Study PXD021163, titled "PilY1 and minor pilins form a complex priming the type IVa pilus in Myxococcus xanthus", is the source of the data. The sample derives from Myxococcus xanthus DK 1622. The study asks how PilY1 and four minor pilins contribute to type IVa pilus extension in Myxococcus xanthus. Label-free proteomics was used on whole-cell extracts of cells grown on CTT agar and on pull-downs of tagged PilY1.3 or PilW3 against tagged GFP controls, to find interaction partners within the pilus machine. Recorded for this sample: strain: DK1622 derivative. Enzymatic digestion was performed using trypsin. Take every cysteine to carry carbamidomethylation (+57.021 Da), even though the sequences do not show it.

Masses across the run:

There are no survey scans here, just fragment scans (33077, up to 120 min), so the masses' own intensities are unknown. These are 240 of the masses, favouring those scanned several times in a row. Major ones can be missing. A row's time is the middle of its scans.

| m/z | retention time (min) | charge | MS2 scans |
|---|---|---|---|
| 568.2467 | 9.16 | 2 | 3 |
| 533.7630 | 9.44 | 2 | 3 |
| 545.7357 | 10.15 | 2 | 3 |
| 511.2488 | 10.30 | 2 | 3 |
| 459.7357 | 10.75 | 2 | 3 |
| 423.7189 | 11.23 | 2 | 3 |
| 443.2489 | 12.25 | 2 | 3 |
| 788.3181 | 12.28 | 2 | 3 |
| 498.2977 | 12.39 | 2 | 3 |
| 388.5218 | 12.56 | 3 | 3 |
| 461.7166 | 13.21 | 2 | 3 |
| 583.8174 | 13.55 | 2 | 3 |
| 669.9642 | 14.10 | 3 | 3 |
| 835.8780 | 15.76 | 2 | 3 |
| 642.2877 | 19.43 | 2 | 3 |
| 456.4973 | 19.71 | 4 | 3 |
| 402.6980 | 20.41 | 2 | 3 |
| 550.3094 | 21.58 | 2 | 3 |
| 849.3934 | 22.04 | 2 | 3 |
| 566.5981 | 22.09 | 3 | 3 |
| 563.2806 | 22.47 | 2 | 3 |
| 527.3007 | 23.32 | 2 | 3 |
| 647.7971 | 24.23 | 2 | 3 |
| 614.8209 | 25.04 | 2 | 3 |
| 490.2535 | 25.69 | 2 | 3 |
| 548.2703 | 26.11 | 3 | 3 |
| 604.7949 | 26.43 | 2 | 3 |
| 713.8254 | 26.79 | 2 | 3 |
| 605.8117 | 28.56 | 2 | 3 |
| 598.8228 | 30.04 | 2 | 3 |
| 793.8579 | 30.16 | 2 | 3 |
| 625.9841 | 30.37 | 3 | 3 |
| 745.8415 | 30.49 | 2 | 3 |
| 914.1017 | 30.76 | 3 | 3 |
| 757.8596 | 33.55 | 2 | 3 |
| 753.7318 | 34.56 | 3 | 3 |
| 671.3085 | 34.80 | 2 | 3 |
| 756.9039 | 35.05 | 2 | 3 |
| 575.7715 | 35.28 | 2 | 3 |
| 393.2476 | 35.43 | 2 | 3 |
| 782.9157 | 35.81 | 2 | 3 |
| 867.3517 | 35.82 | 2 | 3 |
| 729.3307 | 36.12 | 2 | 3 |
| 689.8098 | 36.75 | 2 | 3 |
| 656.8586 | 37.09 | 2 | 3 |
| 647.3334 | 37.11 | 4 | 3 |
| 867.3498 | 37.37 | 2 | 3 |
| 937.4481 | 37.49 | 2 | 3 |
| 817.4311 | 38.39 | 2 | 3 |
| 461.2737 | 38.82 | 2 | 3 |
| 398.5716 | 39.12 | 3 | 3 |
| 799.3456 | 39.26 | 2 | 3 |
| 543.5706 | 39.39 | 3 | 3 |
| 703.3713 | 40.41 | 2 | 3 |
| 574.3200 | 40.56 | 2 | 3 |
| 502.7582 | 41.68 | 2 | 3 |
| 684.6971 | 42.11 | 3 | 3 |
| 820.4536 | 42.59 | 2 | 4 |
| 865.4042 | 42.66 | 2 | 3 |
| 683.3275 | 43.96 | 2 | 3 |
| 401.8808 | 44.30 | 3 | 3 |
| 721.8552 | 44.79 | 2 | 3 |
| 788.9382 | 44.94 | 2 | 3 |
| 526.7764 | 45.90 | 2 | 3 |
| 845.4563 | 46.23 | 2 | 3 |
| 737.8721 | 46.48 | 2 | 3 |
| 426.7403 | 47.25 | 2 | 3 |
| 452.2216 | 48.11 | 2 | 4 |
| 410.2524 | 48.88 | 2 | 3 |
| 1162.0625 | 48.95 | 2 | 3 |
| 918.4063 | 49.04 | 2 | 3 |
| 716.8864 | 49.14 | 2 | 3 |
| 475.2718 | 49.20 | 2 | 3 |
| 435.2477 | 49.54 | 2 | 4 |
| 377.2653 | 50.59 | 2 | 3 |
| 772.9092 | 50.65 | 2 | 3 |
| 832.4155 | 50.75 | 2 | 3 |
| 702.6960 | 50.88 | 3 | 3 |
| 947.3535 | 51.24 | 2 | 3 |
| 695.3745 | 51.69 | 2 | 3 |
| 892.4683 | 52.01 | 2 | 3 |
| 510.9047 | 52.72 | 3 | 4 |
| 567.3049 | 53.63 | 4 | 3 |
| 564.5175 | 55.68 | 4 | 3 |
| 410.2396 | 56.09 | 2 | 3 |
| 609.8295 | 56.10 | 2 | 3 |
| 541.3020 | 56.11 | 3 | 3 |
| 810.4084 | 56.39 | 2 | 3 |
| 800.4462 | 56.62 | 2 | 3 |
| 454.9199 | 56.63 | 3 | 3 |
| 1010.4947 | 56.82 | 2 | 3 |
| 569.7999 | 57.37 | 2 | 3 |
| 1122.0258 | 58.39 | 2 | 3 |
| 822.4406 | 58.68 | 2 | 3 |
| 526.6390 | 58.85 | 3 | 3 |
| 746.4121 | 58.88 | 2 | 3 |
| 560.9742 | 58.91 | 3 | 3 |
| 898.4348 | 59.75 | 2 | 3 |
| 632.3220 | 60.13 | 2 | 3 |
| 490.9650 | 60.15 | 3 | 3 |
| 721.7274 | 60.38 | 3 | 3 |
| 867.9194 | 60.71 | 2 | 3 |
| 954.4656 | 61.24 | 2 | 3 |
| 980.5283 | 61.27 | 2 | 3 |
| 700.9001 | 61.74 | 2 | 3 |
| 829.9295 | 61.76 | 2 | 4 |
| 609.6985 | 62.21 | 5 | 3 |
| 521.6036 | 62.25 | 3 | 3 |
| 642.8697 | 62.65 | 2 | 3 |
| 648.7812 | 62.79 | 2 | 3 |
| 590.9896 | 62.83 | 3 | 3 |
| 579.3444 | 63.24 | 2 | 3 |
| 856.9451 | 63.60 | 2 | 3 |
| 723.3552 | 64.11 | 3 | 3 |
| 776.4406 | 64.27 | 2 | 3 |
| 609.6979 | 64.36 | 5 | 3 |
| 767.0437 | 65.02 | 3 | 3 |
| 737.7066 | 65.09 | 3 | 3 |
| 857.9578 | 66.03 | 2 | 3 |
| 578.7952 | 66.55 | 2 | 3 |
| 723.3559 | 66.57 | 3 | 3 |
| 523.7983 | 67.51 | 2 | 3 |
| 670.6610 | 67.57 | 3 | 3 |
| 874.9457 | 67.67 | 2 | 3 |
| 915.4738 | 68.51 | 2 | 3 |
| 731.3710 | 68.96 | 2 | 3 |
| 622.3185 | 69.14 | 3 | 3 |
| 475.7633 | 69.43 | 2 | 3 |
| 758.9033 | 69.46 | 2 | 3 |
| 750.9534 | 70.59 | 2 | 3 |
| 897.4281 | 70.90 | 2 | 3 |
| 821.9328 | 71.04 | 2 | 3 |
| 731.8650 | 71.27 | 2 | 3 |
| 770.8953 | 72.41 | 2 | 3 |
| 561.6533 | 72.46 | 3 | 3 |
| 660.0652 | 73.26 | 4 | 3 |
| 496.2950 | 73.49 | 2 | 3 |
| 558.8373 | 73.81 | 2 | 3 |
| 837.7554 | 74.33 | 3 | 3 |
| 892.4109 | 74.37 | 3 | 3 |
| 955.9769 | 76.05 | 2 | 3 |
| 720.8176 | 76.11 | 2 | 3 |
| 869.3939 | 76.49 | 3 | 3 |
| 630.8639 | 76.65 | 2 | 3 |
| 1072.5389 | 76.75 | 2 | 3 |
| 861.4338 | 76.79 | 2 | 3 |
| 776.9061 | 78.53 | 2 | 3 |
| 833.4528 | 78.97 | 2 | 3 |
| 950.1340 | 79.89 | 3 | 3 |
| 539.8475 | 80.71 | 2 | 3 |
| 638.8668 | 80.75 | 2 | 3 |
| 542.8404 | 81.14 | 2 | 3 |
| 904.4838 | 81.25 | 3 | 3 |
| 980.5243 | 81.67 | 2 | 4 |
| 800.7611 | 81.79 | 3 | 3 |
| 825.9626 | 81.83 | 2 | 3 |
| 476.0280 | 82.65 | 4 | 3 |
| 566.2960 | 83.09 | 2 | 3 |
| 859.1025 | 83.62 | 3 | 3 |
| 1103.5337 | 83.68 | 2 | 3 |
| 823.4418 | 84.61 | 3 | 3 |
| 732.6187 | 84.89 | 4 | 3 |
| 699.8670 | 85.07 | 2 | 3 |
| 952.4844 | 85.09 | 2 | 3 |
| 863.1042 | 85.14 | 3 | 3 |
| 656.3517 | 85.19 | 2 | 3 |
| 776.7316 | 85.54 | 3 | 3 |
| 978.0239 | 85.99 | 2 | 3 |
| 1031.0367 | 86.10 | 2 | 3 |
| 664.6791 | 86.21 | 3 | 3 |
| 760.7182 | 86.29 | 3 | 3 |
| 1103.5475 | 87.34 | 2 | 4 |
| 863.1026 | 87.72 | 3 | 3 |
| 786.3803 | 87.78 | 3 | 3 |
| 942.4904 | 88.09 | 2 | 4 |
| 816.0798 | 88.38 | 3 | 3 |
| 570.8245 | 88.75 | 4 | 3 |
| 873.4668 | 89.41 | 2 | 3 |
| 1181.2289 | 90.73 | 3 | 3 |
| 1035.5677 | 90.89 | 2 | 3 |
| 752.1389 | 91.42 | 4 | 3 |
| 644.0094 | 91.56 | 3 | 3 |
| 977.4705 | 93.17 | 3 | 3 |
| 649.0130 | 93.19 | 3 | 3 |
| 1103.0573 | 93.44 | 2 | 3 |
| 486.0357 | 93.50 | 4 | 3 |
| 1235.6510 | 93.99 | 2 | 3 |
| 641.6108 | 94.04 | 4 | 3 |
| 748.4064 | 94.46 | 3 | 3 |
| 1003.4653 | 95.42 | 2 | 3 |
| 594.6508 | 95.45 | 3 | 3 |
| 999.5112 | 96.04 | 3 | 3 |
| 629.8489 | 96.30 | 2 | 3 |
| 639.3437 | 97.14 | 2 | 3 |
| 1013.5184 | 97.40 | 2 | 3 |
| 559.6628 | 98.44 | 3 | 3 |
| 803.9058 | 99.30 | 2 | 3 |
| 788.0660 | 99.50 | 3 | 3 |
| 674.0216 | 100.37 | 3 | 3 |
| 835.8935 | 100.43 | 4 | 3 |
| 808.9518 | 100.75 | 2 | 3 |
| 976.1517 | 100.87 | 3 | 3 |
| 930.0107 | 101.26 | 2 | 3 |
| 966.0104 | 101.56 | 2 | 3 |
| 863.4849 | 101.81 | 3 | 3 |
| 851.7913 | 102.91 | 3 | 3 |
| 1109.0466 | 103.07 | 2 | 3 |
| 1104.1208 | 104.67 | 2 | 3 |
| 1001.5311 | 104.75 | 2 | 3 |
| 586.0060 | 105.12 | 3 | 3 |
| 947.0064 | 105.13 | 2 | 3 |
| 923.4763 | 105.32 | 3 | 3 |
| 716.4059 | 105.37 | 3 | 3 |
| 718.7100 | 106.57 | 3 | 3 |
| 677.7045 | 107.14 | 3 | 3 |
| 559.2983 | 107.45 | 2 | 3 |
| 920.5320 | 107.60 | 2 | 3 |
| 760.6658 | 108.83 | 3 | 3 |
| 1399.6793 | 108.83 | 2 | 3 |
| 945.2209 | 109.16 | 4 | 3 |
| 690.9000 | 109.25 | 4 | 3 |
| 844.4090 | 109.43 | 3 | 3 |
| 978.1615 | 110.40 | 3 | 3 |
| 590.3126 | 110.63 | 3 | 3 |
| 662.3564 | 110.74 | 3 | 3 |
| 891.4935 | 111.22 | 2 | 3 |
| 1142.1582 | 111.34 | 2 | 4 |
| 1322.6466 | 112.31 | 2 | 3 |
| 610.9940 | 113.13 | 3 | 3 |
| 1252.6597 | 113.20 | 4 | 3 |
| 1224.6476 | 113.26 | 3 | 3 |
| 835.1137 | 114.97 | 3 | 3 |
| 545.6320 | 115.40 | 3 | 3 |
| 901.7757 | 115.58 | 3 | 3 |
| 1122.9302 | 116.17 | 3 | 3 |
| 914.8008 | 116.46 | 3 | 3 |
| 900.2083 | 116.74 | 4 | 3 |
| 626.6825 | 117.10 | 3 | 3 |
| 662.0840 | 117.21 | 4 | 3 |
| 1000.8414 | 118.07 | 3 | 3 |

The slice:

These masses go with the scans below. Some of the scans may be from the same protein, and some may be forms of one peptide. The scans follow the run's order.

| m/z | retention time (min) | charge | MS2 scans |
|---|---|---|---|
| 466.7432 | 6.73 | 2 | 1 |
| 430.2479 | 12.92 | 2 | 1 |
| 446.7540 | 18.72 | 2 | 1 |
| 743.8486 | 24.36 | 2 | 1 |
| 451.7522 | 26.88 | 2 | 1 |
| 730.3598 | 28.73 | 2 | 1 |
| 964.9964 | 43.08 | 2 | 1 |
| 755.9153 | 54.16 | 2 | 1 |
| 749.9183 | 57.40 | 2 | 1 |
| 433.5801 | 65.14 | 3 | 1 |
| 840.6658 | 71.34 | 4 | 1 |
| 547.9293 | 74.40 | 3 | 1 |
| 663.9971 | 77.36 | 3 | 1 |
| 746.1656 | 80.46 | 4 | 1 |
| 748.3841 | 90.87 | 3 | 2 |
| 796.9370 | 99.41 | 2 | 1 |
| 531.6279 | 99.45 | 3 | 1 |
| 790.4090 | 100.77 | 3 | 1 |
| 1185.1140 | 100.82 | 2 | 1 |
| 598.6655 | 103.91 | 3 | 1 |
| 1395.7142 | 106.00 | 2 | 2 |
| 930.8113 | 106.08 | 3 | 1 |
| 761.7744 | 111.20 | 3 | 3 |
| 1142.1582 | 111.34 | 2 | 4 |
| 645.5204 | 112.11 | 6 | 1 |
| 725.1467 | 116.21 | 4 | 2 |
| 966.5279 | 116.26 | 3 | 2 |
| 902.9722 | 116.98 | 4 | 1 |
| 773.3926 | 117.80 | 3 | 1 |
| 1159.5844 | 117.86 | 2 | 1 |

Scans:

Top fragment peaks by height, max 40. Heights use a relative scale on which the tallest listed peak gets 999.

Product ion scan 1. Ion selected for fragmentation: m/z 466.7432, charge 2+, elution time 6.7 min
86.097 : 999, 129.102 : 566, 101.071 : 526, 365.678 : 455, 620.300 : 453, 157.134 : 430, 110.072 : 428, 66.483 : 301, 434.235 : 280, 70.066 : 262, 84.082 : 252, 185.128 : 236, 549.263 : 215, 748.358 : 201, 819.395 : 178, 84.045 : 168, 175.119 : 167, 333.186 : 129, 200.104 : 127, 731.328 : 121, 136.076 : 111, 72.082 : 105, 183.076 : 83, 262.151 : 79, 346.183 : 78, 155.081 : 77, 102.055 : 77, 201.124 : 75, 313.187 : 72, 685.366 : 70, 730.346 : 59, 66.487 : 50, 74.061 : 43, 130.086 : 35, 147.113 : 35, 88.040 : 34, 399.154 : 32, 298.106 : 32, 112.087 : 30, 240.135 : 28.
Matches: {"LAQADTASR": 0.99}
Interpreted peaks: immonium L/I 86.097, immonium Q 101.071, y7-H2O^2+ 365.678, y6 620.300, a2 157.134, y4 434.235, b2 185.128, y5 549.263, y7 748.358, y8 819.395, immonium Q-NH3 84.045, y1 175.119, y3 333.186, int AQ 200.104, y7-NH3 731.328, y2 262.151, b3 313.187, y7-H2O 730.346, immonium T 74.061, immonium D 88.040, immonium R-NH3 112.087

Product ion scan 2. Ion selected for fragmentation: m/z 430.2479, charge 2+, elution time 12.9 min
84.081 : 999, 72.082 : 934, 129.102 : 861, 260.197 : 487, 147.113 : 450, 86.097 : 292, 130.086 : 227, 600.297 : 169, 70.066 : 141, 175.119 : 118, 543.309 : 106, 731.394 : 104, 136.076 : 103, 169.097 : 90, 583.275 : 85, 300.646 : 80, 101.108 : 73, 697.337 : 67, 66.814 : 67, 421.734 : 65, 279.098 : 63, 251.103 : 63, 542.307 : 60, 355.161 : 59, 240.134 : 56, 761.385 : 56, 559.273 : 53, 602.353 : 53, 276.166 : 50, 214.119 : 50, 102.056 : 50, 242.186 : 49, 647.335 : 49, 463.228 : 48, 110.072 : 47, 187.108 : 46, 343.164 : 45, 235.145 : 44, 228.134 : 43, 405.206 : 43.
Matches: {"KENLDLK": 0.99}
Interpreted peaks: immonium K-NH3 84.081, y1-H2O 129.102, y2 260.197, y1 147.113, immonium L/I 86.097, y1-NH3 130.086, b5 600.297, y6 731.394, b5-NH3 583.275, a1 101.108, prec-NH3^2+ 421.734, b3-NH3 355.161, b2-H2O 240.134, y5 602.353, immonium E 102.056, y2-H2O 242.186, int NLD 343.164

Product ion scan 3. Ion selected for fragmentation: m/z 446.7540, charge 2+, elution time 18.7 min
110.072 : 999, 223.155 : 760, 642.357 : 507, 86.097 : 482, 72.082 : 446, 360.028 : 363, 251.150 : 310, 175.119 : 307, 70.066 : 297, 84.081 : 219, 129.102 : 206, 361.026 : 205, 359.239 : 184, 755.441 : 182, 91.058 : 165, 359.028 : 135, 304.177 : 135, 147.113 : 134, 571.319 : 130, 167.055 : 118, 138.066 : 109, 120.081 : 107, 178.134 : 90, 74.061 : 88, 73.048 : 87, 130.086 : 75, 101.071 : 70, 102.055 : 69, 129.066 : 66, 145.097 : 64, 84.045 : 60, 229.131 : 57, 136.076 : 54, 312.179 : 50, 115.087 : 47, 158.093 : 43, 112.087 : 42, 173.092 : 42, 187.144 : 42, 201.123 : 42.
Matches: {"HIAPDLAR": 0.99}
Interpreted peaks: immonium H 110.072, a2 223.155, y6 642.357, immonium L/I 86.097, b2 251.150, y1 175.119, immonium P 70.066, y3 359.239, y7 755.441, b3-H2O 304.177, y5 571.319, y2-NH3 229.131, y1-NH3 158.093, immonium R-NH3 112.087

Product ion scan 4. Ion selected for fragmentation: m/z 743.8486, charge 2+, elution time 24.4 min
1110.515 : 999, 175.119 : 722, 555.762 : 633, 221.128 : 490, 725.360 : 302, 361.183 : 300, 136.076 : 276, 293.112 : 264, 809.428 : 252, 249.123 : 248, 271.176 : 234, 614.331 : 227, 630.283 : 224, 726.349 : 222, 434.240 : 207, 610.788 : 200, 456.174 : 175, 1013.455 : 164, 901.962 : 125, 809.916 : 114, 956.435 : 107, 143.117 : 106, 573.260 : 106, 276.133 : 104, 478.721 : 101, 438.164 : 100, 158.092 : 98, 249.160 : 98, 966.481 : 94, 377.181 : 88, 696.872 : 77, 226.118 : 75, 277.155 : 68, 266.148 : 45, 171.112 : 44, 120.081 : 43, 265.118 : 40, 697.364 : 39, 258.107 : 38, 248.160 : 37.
Matches: {"TFQPGPTQGPDGER": 0.99}
Interpreted peaks: y11 1110.515, y1 175.119, y11^2+ 555.762, a2 221.128, y3 361.183, b2 249.123, y6 630.283, y12-H2O^2+ 610.788, y10 1013.455, y9 956.435, y5 573.260, int FQ 276.133, y9^2+ 478.721, y1-NH3 158.092, b3 377.181, int QP 226.118, immonium F 120.081

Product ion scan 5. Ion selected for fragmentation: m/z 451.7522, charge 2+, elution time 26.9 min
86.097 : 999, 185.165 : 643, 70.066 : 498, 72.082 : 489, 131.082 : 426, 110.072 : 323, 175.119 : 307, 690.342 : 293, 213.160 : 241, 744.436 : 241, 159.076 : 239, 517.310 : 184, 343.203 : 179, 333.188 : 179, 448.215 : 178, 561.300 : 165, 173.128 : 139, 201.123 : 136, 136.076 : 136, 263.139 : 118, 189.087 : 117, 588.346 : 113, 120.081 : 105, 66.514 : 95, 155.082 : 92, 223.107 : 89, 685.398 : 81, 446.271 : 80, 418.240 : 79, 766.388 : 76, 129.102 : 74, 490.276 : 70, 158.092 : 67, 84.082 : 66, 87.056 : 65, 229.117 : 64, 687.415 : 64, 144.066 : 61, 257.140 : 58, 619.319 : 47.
Matches: {"LVELN(+0.98)SAR": 0.99}
Interpreted peaks: immonium L/I 86.097, a2 185.165, immonium V 72.082, int SA-CO 131.082, y1 175.119, y6 690.342, b2 213.160, int SA 159.076, y3 333.188, y4 448.215, y5 561.300, int VE-CO 201.123, y1-NH3 158.092, int VE 229.117

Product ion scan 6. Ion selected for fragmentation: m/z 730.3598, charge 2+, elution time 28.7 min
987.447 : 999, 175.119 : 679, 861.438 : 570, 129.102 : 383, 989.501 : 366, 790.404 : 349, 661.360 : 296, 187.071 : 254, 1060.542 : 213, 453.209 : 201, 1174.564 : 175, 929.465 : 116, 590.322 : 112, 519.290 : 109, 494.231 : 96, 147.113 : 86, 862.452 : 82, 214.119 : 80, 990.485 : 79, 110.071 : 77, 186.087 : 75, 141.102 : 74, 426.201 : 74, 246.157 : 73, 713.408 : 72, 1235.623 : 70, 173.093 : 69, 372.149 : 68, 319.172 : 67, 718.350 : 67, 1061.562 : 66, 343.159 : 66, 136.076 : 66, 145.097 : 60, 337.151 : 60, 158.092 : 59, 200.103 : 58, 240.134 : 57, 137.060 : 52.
Matches: {"EGVNAQAEAAGSSLR": 0.99}
Interpreted peaks: y1 175.119, y9 861.438, y10 989.501, y8 790.404, y7 661.360, b2 187.071, y11 1060.542, b5-H2O 453.209, y12 1174.564, y6 590.322, y5 519.290, int VN 214.119, int NA 186.087, int AEAA 343.159, y1-NH3 158.092, int AQ 200.103

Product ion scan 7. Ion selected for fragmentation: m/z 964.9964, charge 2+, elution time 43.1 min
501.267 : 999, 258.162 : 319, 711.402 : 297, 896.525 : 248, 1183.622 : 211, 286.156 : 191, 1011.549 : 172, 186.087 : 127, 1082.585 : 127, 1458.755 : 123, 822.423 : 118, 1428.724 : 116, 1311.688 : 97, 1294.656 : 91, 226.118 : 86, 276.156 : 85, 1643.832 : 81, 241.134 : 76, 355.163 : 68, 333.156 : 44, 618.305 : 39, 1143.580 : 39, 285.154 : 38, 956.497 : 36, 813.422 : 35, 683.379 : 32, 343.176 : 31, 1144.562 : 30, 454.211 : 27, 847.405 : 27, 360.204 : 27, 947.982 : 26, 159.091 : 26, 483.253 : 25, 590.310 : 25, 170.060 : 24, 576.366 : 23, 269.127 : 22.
Matches: {"WVGQFQTADGKPIPQEK": 0.99}
Interpreted peaks: y4 501.267, a2 258.162, y6 711.402, y8 896.525, y11 1183.622, b2 286.156, y9 1011.549, int GQ 186.087, y10 1082.585, y13 1458.755, y15^2+ 822.423, b13 1428.724, y12 1311.688, y12-NH3 1294.656, int PQ 226.118, y2 276.156, y15 1643.832, int PQE 355.163, int GQF 333.156, b5 618.305, int VGQ 285.154, prec-NH3^2+ 956.497, y15-H2O^2+ 813.422, b3 343.176, b4-NH3 454.211, b7 847.405, immonium W 159.091, y4-H2O 483.253, a5 590.310

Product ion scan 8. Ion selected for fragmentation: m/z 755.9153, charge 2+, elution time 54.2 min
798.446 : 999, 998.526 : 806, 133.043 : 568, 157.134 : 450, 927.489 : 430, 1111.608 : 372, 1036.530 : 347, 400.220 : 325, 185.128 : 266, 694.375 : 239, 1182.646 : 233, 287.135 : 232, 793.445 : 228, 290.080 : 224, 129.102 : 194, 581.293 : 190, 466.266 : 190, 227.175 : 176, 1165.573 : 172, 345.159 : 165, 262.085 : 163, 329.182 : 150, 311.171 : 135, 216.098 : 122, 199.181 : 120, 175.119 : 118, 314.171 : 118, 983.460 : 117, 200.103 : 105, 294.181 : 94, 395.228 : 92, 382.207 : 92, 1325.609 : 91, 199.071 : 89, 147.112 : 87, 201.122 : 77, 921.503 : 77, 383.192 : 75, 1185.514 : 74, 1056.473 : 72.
Matches: {"LSQALAEPALAEAAR": 0.99}
Interpreted peaks: y8 798.446, y10 998.526, int AL-CO 157.134, y9 927.489, y11 1111.608, b4 400.220, int AL 185.128, y12 1182.646, int SQA 287.135, b3 329.182, b3-H2O 311.171, int SQ 216.098, y1 175.119, int LAE 314.171, int QA 200.103, b4-H2O 382.207, b2 201.122, b4-NH3 383.192

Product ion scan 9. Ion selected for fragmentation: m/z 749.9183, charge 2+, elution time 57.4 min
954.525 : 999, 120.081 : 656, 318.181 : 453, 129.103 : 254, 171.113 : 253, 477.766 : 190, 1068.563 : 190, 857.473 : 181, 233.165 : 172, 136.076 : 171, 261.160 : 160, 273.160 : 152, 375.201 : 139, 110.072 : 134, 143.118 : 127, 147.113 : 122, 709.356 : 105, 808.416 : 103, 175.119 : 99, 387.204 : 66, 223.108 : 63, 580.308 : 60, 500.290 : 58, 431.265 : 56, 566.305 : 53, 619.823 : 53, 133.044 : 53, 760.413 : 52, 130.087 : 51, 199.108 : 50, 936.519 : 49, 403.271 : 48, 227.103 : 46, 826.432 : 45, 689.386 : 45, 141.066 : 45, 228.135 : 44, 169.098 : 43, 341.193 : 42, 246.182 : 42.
Matches: {"AVFLNPPASQVEVK": 0.99}
Interpreted peaks: y9 954.525, immonium F 120.081, b3 318.181, y1-H2O 129.103, b2 171.113, y9^2+ 477.766, y10 1068.563, y8 857.473, int FL-CO 233.165, int FL 261.160, int FLN 375.201, a2 143.118, y1 147.113, int PPASQV 580.308, b4 431.265, y7 760.413, y1-NH3 130.087, y9-H2O 936.519, a4 403.271, y6 689.386, int LN 228.135, int PA 169.098, y2 246.182

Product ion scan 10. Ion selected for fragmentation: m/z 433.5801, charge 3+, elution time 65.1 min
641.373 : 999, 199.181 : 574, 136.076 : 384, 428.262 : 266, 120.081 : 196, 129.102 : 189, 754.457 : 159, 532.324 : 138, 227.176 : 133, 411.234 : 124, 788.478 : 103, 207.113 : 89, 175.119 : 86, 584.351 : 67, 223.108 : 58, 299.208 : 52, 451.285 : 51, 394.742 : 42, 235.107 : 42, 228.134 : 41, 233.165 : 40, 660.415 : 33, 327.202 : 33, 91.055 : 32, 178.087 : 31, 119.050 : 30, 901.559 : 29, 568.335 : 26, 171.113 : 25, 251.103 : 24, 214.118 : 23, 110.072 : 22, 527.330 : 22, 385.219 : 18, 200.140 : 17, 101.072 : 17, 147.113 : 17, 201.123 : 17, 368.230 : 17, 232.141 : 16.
Matches: {"YSFLGAKPFLR": 0.99}
Interpreted peaks: immonium Y 136.076, immonium F 120.081, y4 532.324, y7 788.478, y1 175.119, a2 223.108, y8^2+ 451.285, y7^2+ 394.742, y5 660.415, y8 901.559, y10^2+ 568.335, b2 251.103

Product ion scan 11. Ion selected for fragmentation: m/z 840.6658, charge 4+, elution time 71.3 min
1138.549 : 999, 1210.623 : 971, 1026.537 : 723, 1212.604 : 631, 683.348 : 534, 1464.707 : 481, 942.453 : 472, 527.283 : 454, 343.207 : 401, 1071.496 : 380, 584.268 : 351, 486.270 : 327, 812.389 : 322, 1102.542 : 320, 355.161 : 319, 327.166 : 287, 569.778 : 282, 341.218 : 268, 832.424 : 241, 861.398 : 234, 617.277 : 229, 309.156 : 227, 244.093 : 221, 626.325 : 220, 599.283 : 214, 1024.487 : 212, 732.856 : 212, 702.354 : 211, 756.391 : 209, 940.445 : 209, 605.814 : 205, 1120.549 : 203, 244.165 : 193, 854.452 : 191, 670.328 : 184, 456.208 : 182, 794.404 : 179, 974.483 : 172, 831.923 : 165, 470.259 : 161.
Matches: {"VETSEAPFLQPLPEQTQPTQPTQEGPADAPR": 0.90}
Interpreted peaks: y11 1138.549, y7 683.348, y14 1464.707, y3 343.207, int PEQTQ 584.268, int PFLQ 486.270, y8 812.389, b10 1102.542, int PEQ 355.161, int TQP 327.166, y11^2+ 569.778, b8 861.398, b6 617.277, int TQP-H2O 309.156, y6 626.325, y19^2+ 1024.487, y14^2+ 732.856, y9 940.445, prec^3+ 1120.549, int PEQT 456.208, b9 974.483

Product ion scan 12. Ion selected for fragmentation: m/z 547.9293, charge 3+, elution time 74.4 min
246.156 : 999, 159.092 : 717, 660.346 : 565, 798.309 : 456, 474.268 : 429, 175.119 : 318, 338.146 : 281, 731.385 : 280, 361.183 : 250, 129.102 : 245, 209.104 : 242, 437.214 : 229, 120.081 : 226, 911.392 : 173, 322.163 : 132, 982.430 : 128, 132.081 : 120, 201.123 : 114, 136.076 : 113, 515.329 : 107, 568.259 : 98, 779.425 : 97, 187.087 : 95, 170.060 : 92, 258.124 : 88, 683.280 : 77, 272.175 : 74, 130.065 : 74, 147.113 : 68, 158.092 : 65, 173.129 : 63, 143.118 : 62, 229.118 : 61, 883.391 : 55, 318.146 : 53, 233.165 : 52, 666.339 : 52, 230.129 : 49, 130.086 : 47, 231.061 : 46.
Matches: {"AHEVMDDLAWLDAR": 0.90}
Interpreted peaks: y2 246.156, immonium W 159.092, y5 660.346, b7 798.309, y4 474.268, y1 175.119, b3 338.146, y6 731.385, y3 361.183, b2 209.104, b4 437.214, b8 911.392, y5-NH3^2+ 322.163, b9 982.430, int EV-CO 201.123, b5 568.259, int AW 258.124, b6 683.280, y1-NH3 158.092, int EV 229.118, int AW-CO 230.129, int DD 231.061

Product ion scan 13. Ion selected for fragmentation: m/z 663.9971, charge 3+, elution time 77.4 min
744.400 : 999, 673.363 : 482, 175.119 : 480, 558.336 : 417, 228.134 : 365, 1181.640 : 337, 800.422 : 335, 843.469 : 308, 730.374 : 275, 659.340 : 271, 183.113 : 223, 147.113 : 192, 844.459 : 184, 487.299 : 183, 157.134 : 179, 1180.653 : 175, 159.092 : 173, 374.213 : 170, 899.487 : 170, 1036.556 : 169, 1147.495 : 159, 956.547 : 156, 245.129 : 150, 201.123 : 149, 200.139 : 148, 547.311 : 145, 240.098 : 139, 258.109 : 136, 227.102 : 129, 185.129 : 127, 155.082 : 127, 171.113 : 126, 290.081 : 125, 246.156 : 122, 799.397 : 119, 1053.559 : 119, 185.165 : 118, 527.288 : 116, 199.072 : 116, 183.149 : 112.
Matches: {"FPETALACEQVADALQAR": 0.99}
Interpreted peaks: y7 744.400, y6 673.363, y1 175.119, y5 558.336, int QV 228.134, y8 843.469, b7 730.374, b6 659.340, y4 487.299, int AL-CO 157.134, y3 374.213, b2 245.129, int QV-CO 200.139, int EQ-H2O 240.098, int EQ 258.109, int PE 227.102, int AL 185.129, int VA 171.113, int CE 290.081, y2 246.156

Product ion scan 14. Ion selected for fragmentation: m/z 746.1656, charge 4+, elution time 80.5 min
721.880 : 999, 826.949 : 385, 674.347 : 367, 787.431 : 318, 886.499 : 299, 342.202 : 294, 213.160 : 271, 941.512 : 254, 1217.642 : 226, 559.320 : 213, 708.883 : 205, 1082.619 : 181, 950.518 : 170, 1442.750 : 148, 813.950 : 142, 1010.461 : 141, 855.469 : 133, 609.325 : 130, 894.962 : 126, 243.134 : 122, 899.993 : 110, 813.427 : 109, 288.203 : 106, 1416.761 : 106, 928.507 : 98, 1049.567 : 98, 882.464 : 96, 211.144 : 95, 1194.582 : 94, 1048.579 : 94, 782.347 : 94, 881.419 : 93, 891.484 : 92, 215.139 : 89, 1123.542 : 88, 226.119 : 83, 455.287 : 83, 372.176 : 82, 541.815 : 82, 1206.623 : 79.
Matches: {"GLAVTRPDGTTHPIPITATPVVLDAAEIR": 0.90}
Interpreted peaks: y6 674.347, y7 787.431, y8 886.499, int VL 213.160, b19-H2O^2+ 941.512, y5 559.320, b14^2+ 708.883, y10 1082.619, b19^2+ 950.518, b16^2+ 813.950, b17-H2O^2+ 855.469, int EI 243.134, b18^2+ 899.993, y2 288.203, b14 1416.761, int PI 211.144, b21^2+ 1048.579, b18-NH3^2+ 891.484, int IT 215.139, y10^2+ 541.815, b12 1206.623

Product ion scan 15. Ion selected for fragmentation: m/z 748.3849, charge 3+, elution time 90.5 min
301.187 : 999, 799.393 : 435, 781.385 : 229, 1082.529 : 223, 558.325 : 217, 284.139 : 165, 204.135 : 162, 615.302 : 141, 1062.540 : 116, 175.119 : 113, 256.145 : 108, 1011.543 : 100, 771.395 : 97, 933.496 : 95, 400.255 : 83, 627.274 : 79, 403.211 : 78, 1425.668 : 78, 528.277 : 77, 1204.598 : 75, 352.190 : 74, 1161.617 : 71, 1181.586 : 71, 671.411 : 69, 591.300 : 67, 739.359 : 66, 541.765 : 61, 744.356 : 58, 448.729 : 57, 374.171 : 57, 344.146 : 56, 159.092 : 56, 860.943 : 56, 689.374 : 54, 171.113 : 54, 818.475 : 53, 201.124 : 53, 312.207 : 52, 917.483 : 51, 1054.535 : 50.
Matches: {"RLEESPSPWVEDFLGTVPGK": 0.99}
Interpreted peaks: y3 301.187, b7 799.393, b7-H2O 781.385, b9 1082.529, y6 558.325, int PW 284.139, y2 204.135, b5 615.302, y10 1062.540, int PW-CO 256.145, a7 771.395, y9 933.496, y4 400.255, int PWVED 627.274, b12 1425.668, b4 528.277, y11 1161.617, b10 1181.586, y7 671.411, b10^2+ 591.300, b9^2+ 541.765, b8^2+ 448.729, int VED 344.146, immonium W 159.092, int LG 171.113, y8 818.475, int TV 201.124, a9 1054.535

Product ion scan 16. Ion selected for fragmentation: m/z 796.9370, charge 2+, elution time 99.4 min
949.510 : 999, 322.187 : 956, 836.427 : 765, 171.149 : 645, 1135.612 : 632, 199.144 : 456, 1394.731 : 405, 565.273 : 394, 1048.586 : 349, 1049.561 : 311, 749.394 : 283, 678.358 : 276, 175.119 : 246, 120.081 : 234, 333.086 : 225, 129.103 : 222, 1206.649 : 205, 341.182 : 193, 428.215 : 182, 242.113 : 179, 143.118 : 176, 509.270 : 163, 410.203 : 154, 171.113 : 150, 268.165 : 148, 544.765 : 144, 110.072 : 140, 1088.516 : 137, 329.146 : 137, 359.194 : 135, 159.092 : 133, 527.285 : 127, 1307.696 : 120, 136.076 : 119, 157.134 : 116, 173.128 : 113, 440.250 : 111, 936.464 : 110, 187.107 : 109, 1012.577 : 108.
Matches: {"VVSTASVLSALGADFR": 0.99}
Interpreted peaks: y9 949.510, y2 322.187, y8 836.427, a2 171.149, y11 1135.612, b2 199.144, y14 1394.731, y5 565.273, y10 1048.586, y7 749.394, y6 678.358, y1 175.119, immonium F 120.081, y12 1206.649, int LG-CO 143.118, y8-NH3^2+ 410.203, int LG 171.113, b3-H2O 268.165, int VSTA 359.194, b6-H2O 527.285, y13 1307.696, b5-H2O 440.250, int VS 187.107

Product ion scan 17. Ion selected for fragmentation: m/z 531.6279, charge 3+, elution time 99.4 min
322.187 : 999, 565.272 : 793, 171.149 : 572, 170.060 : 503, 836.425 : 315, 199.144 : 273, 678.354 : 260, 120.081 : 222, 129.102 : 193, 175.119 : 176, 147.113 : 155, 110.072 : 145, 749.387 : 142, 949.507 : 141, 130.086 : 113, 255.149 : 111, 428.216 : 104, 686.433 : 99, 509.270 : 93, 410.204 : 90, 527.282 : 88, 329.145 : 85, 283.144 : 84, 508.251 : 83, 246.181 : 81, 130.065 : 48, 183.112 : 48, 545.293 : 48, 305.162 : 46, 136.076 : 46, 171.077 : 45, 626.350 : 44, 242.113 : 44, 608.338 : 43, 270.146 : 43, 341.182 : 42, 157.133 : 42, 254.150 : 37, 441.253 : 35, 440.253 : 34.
Same neutral mass as scan 16, at another charge and at about the same time. The peaks in common include scan 16's b2, y1, y2, y5, y6, y7, y8 and y9.
Matches: {"VVSTASVLSALGADFR": 0.99}
Interpreted peaks: y2 322.187, y5 565.272, a2 171.149, y8 836.425, b2 199.144, y6 678.354, immonium F 120.081, y1 175.119, y7 749.387, y9 949.507, y8-NH3^2+ 410.204, b6-H2O 527.282, y5^2+ 283.144, y4 508.251, b6 545.293, y2-NH3 305.162, b7-H2O 626.350, b5-H2O 440.253

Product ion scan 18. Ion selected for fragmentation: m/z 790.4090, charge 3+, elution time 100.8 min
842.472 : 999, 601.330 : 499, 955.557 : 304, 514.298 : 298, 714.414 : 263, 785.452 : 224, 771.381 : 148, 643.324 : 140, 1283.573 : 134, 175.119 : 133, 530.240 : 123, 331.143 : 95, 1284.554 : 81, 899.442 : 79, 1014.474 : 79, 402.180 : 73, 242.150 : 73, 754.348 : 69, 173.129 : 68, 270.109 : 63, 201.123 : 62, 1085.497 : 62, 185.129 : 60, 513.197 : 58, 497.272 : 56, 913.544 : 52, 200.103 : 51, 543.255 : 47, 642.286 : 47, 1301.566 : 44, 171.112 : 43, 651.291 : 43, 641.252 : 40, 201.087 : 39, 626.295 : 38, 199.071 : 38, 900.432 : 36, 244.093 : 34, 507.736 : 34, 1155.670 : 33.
Matches: {"MAQAQLQGADAESLLGALSPLER": 0.99}
Interpreted peaks: y8 842.472, y5 601.330, y9 955.557, y4 514.298, y6 714.414, y7 785.452, b7 771.381, b6 643.324, b13-H2O 1283.573, y1 175.119, b5 530.240, b3 331.143, b13-NH3 1284.554, b9 899.442, b10 1014.474, b4 402.180, int QL 242.150, b7-NH3 754.348, int SL-CO 173.129, int SL 201.123, b11 1085.497, int AL 185.129, y4-NH3 497.272, int AQ 200.103, b13 1301.566, int LG 171.112, int AE 201.087, b6-NH3 626.295, int GAD 244.093, y11 1155.670

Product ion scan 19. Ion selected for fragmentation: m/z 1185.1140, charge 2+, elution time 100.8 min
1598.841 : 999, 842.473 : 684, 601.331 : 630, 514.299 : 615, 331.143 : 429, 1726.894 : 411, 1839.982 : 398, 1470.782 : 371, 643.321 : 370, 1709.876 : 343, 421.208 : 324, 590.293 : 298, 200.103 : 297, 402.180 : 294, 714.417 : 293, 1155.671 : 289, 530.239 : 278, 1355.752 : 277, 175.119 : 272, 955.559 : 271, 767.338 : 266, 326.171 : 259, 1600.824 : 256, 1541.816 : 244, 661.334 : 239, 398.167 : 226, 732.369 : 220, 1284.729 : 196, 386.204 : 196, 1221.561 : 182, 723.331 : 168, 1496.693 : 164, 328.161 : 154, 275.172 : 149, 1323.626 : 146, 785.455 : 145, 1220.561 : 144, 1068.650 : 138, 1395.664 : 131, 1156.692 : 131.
Same neutral mass as scan 18, at another charge and at about the same time. Recurring here: that scan's y1, y4, y5, y6, y7, y8, y9 and y11.
Matches: {"MAQAQLQGADAESLLGALSPLER": 0.99}
Interpreted peaks: y16 1598.841, y8 842.473, y5 601.331, y4 514.299, b3 331.143, y17 1726.894, y18 1839.982, y14 1470.782, b6 643.321, y17-NH3 1709.876, int AQ 200.103, b4 402.180, y6 714.417, y11 1155.671, b5 530.239, y13 1355.752, y1 175.119, y9 955.559, y15 1541.816, int QAQ 328.161, y7 785.455, y10 1068.650
Probably co-isolated: ASMGPPPEPPTSAPDGQPLDLTAYEAEVAAWEQK/3 at m/z 1184.23, with y2 275.172, y4 590.293, y5 661.334, y6 732.369, b8 767.338, b13 1220.561, y11 1323.626

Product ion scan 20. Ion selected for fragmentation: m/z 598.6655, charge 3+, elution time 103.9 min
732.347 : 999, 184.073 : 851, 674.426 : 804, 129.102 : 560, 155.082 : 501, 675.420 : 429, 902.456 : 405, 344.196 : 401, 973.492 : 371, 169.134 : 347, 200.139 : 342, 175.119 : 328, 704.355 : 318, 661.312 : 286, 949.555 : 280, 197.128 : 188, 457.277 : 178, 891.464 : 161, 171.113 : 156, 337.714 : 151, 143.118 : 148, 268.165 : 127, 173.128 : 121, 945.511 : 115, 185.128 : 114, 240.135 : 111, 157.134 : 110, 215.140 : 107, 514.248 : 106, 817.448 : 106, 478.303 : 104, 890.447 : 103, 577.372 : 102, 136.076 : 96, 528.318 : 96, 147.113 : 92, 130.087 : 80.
Matches: {"RPEMFALGAFPVFLAK": 0.99}
Interpreted peaks: b6 732.347, y6 674.426, y1-H2O 129.102, b8 902.456, int FPV 344.196, b9 973.492, y2-H2O 200.139, a6 704.355, b5 661.312, y9 949.555, y6^2+ 337.714, b4 514.248, y4 478.303, y5 577.372, int PVFLA 528.318, y1 147.113, y1-NH3 130.087

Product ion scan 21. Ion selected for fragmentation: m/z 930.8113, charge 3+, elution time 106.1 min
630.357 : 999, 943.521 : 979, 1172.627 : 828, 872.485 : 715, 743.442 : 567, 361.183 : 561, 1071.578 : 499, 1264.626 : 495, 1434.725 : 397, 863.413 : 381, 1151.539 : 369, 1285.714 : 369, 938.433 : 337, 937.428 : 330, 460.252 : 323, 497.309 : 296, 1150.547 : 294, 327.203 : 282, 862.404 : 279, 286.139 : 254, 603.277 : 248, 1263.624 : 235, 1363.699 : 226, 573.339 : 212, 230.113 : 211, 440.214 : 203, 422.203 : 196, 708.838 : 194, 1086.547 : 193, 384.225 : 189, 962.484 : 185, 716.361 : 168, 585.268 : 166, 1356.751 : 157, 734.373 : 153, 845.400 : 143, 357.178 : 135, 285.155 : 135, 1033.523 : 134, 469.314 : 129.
Matches: {"EGVATYLEVADANTALTQAEIGLVGER": 0.99}
Interpreted peaks: y6 630.357, y9 943.521, y11 1172.627, y8 872.485, y7 743.442, y3 361.183, y10 1071.578, b8 863.413, y12 1285.714, y4 460.252, int GLVG 327.203, b3 286.139, b6-H2O 603.277, y5 573.339, int TQ 230.113, b5-H2O 440.214, b9 962.484, b7-H2O 716.361, y13 1356.751, b7 734.373, b8-H2O 845.400, b4 357.178, b10 1033.523

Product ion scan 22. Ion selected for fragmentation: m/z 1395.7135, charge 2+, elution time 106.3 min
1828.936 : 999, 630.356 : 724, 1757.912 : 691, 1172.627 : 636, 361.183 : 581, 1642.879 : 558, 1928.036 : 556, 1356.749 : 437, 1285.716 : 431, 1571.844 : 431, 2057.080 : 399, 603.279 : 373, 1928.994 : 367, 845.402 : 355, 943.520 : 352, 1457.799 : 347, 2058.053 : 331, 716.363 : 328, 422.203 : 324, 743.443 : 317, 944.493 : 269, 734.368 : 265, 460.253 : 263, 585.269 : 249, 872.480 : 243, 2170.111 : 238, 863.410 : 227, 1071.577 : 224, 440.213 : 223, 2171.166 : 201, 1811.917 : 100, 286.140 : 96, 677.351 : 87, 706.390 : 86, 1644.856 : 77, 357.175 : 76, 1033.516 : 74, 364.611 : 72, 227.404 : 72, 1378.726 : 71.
The same neutral mass as scan 21, in a different charge state and at about the same time. Recurring here: scan 21's y6, y7, y8, y9, y10, y11, y12 and y13.
Matches: {"EGVATYLEVADANTALTQAEIGLVGER": 0.99}
Interpreted peaks: y18 1828.936, y6 630.356, y17 1757.912, y11 1172.627, y3 361.183, y16 1642.879, y19 1928.036, y13 1356.749, y12 1285.716, y15 1571.844, y20 2057.080, b6-H2O 603.279, b8-H2O 845.402, y9 943.520, y14 1457.799, b7-H2O 716.363, y7 743.443, b7 734.368, y4 460.253, y8 872.480, y21 2170.111, b8 863.410, y10 1071.577, b5-H2O 440.213, y18-NH3 1811.917, b3 286.140, b4 357.175, b10 1033.516

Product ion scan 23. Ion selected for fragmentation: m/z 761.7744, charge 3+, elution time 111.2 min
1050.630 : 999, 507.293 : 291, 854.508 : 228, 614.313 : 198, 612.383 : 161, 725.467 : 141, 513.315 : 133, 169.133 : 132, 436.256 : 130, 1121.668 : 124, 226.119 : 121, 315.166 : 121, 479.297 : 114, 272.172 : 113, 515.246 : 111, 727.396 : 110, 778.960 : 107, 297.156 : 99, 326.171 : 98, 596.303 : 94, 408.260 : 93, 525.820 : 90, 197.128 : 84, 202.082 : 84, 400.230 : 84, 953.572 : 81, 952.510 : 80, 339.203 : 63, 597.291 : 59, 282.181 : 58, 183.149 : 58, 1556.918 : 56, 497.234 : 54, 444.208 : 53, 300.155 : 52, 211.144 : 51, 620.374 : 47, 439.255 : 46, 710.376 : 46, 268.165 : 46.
Matches: {"NSIEAVIPAGPLAPVEIVIQPR": 0.99}
Interpreted peaks: y9 1050.630, int PAGPLA 507.293, y7 854.508, b6 614.313, y5 612.383, y6 725.467, y4 513.315, int PV-CO 169.133, int PAGPL 436.256, y10 1121.668, int QP 226.119, b3 315.166, y2 272.172, b5 515.246, b7 727.396, y15^2+ 778.960, b3-H2O 297.156, int PVE 326.171, b6-H2O 596.303, y9^2+ 525.820, int PV 197.128, b2 202.082, y3 400.230, y8 953.572, b10 952.510, int IQP 339.203, b6-NH3 597.291, int IPA 282.181, int IP-CO 183.149, y15 1556.918, b5-H2O 497.234, b4 444.208, int EAV 300.155, int IP 211.144, int PVEI 439.255, b7-NH3 710.376, int GPL 268.165

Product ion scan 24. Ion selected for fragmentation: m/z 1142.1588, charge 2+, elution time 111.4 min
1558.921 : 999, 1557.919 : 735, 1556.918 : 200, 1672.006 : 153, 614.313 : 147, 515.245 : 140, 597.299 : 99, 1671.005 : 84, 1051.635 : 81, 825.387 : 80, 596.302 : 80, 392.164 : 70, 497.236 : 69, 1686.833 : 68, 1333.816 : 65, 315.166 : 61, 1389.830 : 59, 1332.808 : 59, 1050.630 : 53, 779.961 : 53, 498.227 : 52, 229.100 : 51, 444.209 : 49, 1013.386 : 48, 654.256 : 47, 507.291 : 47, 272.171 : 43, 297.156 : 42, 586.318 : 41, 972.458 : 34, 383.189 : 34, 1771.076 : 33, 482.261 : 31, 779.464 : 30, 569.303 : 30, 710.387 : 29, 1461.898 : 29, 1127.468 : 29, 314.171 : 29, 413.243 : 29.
Same neutral mass as scan 23, in a different charge state and at about the same time. The peaks in common include scan 23's b3, b4, b5, b6, y2, y9 and y15.
Matches: {"NSIEAVIPAGPLAPVEIVIQPR": 0.90}
Interpreted peaks: y15 1556.918, b6 614.313, b5 515.245, b6-H2O 596.302, b5-H2O 497.236, b3 315.166, y9 1050.630, b4 444.209, int PAGPLA 507.291, y2 272.171, b3-H2O 297.156, a6 586.318, int IEA 314.171

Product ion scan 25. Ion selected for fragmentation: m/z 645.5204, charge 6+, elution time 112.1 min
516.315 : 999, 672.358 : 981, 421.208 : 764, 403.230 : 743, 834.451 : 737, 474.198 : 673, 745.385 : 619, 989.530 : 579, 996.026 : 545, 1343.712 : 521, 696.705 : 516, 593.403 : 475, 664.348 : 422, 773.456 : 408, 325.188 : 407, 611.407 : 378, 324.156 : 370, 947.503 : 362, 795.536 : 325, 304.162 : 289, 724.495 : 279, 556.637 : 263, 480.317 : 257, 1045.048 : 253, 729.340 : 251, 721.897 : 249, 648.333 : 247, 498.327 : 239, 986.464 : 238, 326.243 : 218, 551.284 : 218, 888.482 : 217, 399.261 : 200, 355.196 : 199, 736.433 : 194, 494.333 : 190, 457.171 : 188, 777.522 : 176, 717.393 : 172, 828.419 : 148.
Matches: {"LVLATLLALDNPNFDVAPPPEPQVPEKTDTGVLVER": 0.90}
Interpreted peaks: y4 516.315, y12^2+ 672.358, int PPPE 421.208, y3 403.230, y15^2+ 834.451, int PNFD 474.198, y9 989.530, y18^2+ 996.026, y12 1343.712, y19^3+ 696.705, b6-H2O 593.403, y18^3+ 664.348, y7 773.456, int PQV 325.188, b6 611.407, int PPE 324.156, y17^2+ 947.503, b8 795.536, y2 304.162, b7 724.495, y15^3+ 556.637, b5-H2O 480.317, y13^2+ 721.897, int PPEPQV 648.333, b5 498.327, b3 326.243, int PEPQV 551.284, y8 888.482, int LATL 399.261, int PEK 355.196, b8-H2O 777.522

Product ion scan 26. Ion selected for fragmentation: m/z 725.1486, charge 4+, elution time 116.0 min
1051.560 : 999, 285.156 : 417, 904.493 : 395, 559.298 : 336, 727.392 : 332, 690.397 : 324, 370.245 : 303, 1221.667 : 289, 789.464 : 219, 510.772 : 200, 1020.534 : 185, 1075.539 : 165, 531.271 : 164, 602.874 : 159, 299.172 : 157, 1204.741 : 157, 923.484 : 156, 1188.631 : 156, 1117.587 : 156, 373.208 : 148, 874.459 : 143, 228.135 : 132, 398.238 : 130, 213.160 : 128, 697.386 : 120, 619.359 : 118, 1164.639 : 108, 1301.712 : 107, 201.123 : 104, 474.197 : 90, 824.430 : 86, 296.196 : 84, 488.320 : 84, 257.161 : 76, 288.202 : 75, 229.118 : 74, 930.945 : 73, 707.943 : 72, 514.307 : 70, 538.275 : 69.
Matches: {"LVLATLLALDNPNFDVAPPPEPQVPEK": 0.90}
Interpreted peaks: y10^2+ 559.298, y9^2+ 510.772, y9 1020.534, y8 923.484, y11 1188.631, y10 1117.587, y3 373.208, b2 213.160, y6 697.386, int PNFD 474.197

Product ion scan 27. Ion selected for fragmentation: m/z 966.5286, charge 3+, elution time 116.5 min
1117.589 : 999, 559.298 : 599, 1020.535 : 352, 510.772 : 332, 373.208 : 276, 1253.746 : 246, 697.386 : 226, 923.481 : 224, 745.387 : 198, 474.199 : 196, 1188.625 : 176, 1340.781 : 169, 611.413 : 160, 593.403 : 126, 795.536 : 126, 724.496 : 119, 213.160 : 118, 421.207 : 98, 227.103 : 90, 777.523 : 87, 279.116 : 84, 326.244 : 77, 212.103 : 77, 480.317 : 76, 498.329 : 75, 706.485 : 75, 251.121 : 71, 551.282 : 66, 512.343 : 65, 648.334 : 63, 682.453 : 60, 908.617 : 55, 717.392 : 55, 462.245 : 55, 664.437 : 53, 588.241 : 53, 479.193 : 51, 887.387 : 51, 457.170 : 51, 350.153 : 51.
Same neutral mass as scan 26, in a different charge state. Shared peaks include that scan's y3, y6, y8, y9, y9^2+, y10, y10^2+ and y11.
Matches: {"LVLATLLALDNPNFDVAPPPEPQVPEK": 0.99}
Interpreted peaks: y10 1117.589, y10^2+ 559.298, y9 1020.535, y9^2+ 510.772, y3 373.208, y6 697.386, y8 923.481, int PNFD 474.199, y11 1188.625, b6 611.413, b6-H2O 593.403, b8 795.536, b7 724.496, b2 213.160, int PPPE 421.207, int PE 227.103, b8-H2O 777.523, b3 326.244, int NP 212.103, b5-H2O 480.317, b5 498.329, b7-H2O 706.485, int PEPQV 551.282, int PPEPQV 648.334, b9 908.617, y8^2+ 462.245

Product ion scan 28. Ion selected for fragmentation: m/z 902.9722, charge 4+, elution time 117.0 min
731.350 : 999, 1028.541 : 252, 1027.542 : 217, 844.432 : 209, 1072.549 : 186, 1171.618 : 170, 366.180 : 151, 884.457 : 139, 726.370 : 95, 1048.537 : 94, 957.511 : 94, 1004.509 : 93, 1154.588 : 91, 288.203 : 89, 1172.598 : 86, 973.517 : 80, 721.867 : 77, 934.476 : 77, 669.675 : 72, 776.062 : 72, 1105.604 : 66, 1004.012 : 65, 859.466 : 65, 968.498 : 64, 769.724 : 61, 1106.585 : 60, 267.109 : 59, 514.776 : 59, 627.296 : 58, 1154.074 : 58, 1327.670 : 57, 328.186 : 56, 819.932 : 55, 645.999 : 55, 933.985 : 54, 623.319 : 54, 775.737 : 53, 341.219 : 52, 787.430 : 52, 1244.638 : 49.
Matches: {"EHLEEGVLHSLPTPVEVSAAQTLVDLIPGAEMAR": 0.90}
Interpreted peaks: y7 731.350, y8 844.432, y10 1072.549, y11 1171.618, y7^2+ 366.180, b16^2+ 884.457, b20^2+ 1048.537, y9 957.511, b19-H2O^2+ iso1 1004.509, y11-NH3 1154.588, b13^2+ 721.867, b19-H2O^2+ 1004.012, b18-H2O^2+ 968.498, b2 267.109, b22-H2O^2+ 1154.074, int VEV 328.186, b15^2+ 819.932, b17^2+ 933.985, b22^3+ 775.737, b11 1244.638

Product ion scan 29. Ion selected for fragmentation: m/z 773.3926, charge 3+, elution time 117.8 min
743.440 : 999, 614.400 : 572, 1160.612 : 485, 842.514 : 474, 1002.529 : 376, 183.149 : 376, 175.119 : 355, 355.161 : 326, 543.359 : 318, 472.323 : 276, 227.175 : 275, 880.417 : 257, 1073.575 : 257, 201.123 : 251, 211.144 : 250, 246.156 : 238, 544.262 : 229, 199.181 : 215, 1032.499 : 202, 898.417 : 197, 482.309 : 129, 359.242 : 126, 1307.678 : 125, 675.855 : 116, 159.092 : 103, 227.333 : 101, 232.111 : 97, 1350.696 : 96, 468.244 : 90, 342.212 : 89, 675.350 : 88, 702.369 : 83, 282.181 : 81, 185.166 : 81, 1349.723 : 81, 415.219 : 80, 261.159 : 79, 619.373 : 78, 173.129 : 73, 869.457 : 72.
Matches: {"LSVDEPEQLFSACVEAALLAR": 0.99}
Interpreted peaks: y7 743.440, y6 614.400, y11 1160.612, y8 842.514, y9 1002.529, y1 175.119, int PEQ 355.161, y5 543.359, y4 472.323, int LL 227.175, y10 1073.575, b2 201.123, y2 246.156, b5 544.262, int LL-CO 199.181, b8 898.417, y3 359.242, y12 1307.678, int PEQL 468.244, y3-NH3 342.212, y13-NH3^2+ 702.369, b3-H2O 282.181, b4 415.219, int LF 261.159, a2 173.129

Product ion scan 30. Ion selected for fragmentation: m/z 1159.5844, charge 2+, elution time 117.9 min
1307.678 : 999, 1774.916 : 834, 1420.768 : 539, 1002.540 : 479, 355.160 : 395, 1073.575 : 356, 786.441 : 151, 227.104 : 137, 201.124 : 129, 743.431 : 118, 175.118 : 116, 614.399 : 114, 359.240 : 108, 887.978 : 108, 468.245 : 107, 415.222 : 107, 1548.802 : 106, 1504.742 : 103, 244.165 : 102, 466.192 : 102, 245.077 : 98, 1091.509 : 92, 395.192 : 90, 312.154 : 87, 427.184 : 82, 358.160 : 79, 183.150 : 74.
The same neutral mass as scan 29, at another charge and at about the same time. Recurring here: that scan's b4, y1, y3, y6, y7, y9, y10 and y12.
Matches: {"LSVDEPEQLFSACVEAALLAR": 0.99}
Interpreted peaks: y12 1307.678, y16 1774.916, y13 1420.768, y9 1002.540, int PEQ 355.160, y10 1073.575, int EP 227.104, b2 201.124, y7 743.431, y1 175.118, y6 614.399, y3 359.240, y16^2+ 887.978, int PEQL 468.245, b4 415.222, y14 1548.802, int DE 245.077

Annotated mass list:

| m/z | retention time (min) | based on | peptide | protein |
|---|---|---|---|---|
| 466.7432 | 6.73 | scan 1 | LAQADTASR | Outer membrane efflux protein domain protein (Q1CYB4) |
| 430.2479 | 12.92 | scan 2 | KENLDLK | Outer membrane efflux protein domain protein (Q1CYB4) |
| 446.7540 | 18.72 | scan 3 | HIAPDLAR | Carboxylate--amine ligase (Q1D874) |
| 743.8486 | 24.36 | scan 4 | TFQPGPTQGPDGER | Carboxylate--amine ligase (Q1D874) |
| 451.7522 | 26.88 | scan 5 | LVELN(+0.98)SAR | Outer membrane efflux protein domain protein (Q1CYB4) |
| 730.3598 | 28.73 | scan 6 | EGVNAQAEAAGSSLR | Siderophore biosynthesis aminotransferase (Q1D696) |
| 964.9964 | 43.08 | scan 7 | WVGQFQTADGKPIPQEK | Uncharacterized protein (Q1CWS2) |
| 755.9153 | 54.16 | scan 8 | LSQALAEPALAEAAR | Carboxylate--amine ligase (Q1D874) |
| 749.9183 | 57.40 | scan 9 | AVFLNPPASQVEVK | Carboxylate--amine ligase (Q1D874) |
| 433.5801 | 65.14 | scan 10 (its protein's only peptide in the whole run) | YSFLGAKPFLR | Para-aminobenzoate synthase, component I (Q1DBY1) (rests on one peptide) |
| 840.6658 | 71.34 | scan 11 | VETSEAPFLQPLPEQTQPTQPTQEGPADAPR | Outer membrane efflux protein domain protein (Q1CYB4) |
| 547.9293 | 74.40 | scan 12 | AHEVMDDLAWLDAR | Metallophosphoesterase (Q1DFF5) |
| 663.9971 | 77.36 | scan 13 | FPETALACEQVADALQAR | D-alanyl-D-alanine carboxypeptidase/D-alanyl-D-alanine-endopeptidase (Q1D7P0) |
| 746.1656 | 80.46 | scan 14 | GLAVTRPDGTTHPIPITATPVVLDAAEIR | Carboxylate--amine ligase (Q1D874) |
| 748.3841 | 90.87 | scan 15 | RLEESPSPWVEDFLGTVPGK | Carboxylate--amine ligase (Q1D874) |
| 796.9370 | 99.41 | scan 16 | VVSTASVLSALGADFR | D-alanyl-D-alanine carboxypeptidase/D-alanyl-D-alanine-endopeptidase (Q1D7P0) |
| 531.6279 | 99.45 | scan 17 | VVSTASVLSALGADFR | D-alanyl-D-alanine carboxypeptidase/D-alanyl-D-alanine-endopeptidase (Q1D7P0) |
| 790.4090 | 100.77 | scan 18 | MAQAQLQGADAESLLGALSPLER | Carboxylate--amine ligase (Q1D874) |
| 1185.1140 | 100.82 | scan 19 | MAQAQLQGADAESLLGALSPLER | Carboxylate--amine ligase (Q1D874) |
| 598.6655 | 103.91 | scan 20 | RPEMFALGAFPVFLAK | Siderophore biosynthesis aminotransferase (Q1D696) |
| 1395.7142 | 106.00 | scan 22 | EGVATYLEVADANTALTQAEIGLVGER | Outer membrane efflux protein domain protein (Q1CYB4) |
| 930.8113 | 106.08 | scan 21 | EGVATYLEVADANTALTQAEIGLVGER | Outer membrane efflux protein domain protein (Q1CYB4) |
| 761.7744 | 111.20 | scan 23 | NSIEAVIPAGPLAPVEIVIQPR | Outer membrane efflux protein domain protein (Q1CYB4) |
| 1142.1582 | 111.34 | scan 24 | NSIEAVIPAGPLAPVEIVIQPR | Outer membrane efflux protein domain protein (Q1CYB4) |
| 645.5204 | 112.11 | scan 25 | LVLATLLALDNPNFDVAPPPEPQVPEKTDTGVLVER | Outer membrane efflux protein domain protein (Q1CYB4) |
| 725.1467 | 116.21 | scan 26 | LVLATLLALDNPNFDVAPPPEPQVPEK | Outer membrane efflux protein domain protein (Q1CYB4) |
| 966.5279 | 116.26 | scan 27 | LVLATLLALDNPNFDVAPPPEPQVPEK | Outer membrane efflux protein domain protein (Q1CYB4) |
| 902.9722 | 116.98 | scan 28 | EHLEEGVLHSLPTPVEVSAAQTLVDLIPGAEMAR | Siderophore biosynthesis aminotransferase (Q1D696) |
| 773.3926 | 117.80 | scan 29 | LSVDEPEQLFSACVEAALLAR | D-alanyl-D-alanine carboxypeptidase/D-alanyl-D-alanine-endopeptidase (Q1D7P0) |
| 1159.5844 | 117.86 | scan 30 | LSVDEPEQLFSACVEAALLAR | D-alanyl-D-alanine carboxypeptidase/D-alanyl-D-alanine-endopeptidase (Q1D7P0) |

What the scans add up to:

- Scans 1, 2, 5, 11, 21, 22, 23, 24, 25, 26 and 27: 8 peptides of Outer membrane efflux protein domain protein (MXAN_6487, Q1CYB4). These scans cover residues 32-38, 44-52, 71-92, 159-166, 210-245, 381-407 and 435-465 of its 467 residues.
- Scans 3, 4, 8, 9, 14, 15, 18 and 19: 7 peptides of Carboxylate--amine ligase (MXAN_2939, Q1D874). These scans cover residues 14-21, 27-55, 71-93, 252-271, 273-286, 292-306 and 324-337 of its 490 residues.
- Scans 6, 20 and 28: 3 peptides of Siderophore biosynthesis aminotransferase (MXAN_3640, Q1D696). These scans cover residues 45-60, 99-132 and 337-351 of its 424 residues.
- Scans 13, 16, 17, 29 and 30: 3 peptides of D-alanyl-D-alanine carboxypeptidase/D-alanyl-D-alanine-endopeptidase (MXAN_3130, Q1D7P0). These scans cover residues 79-94, 129-146 and 266-286 of its 494 residues.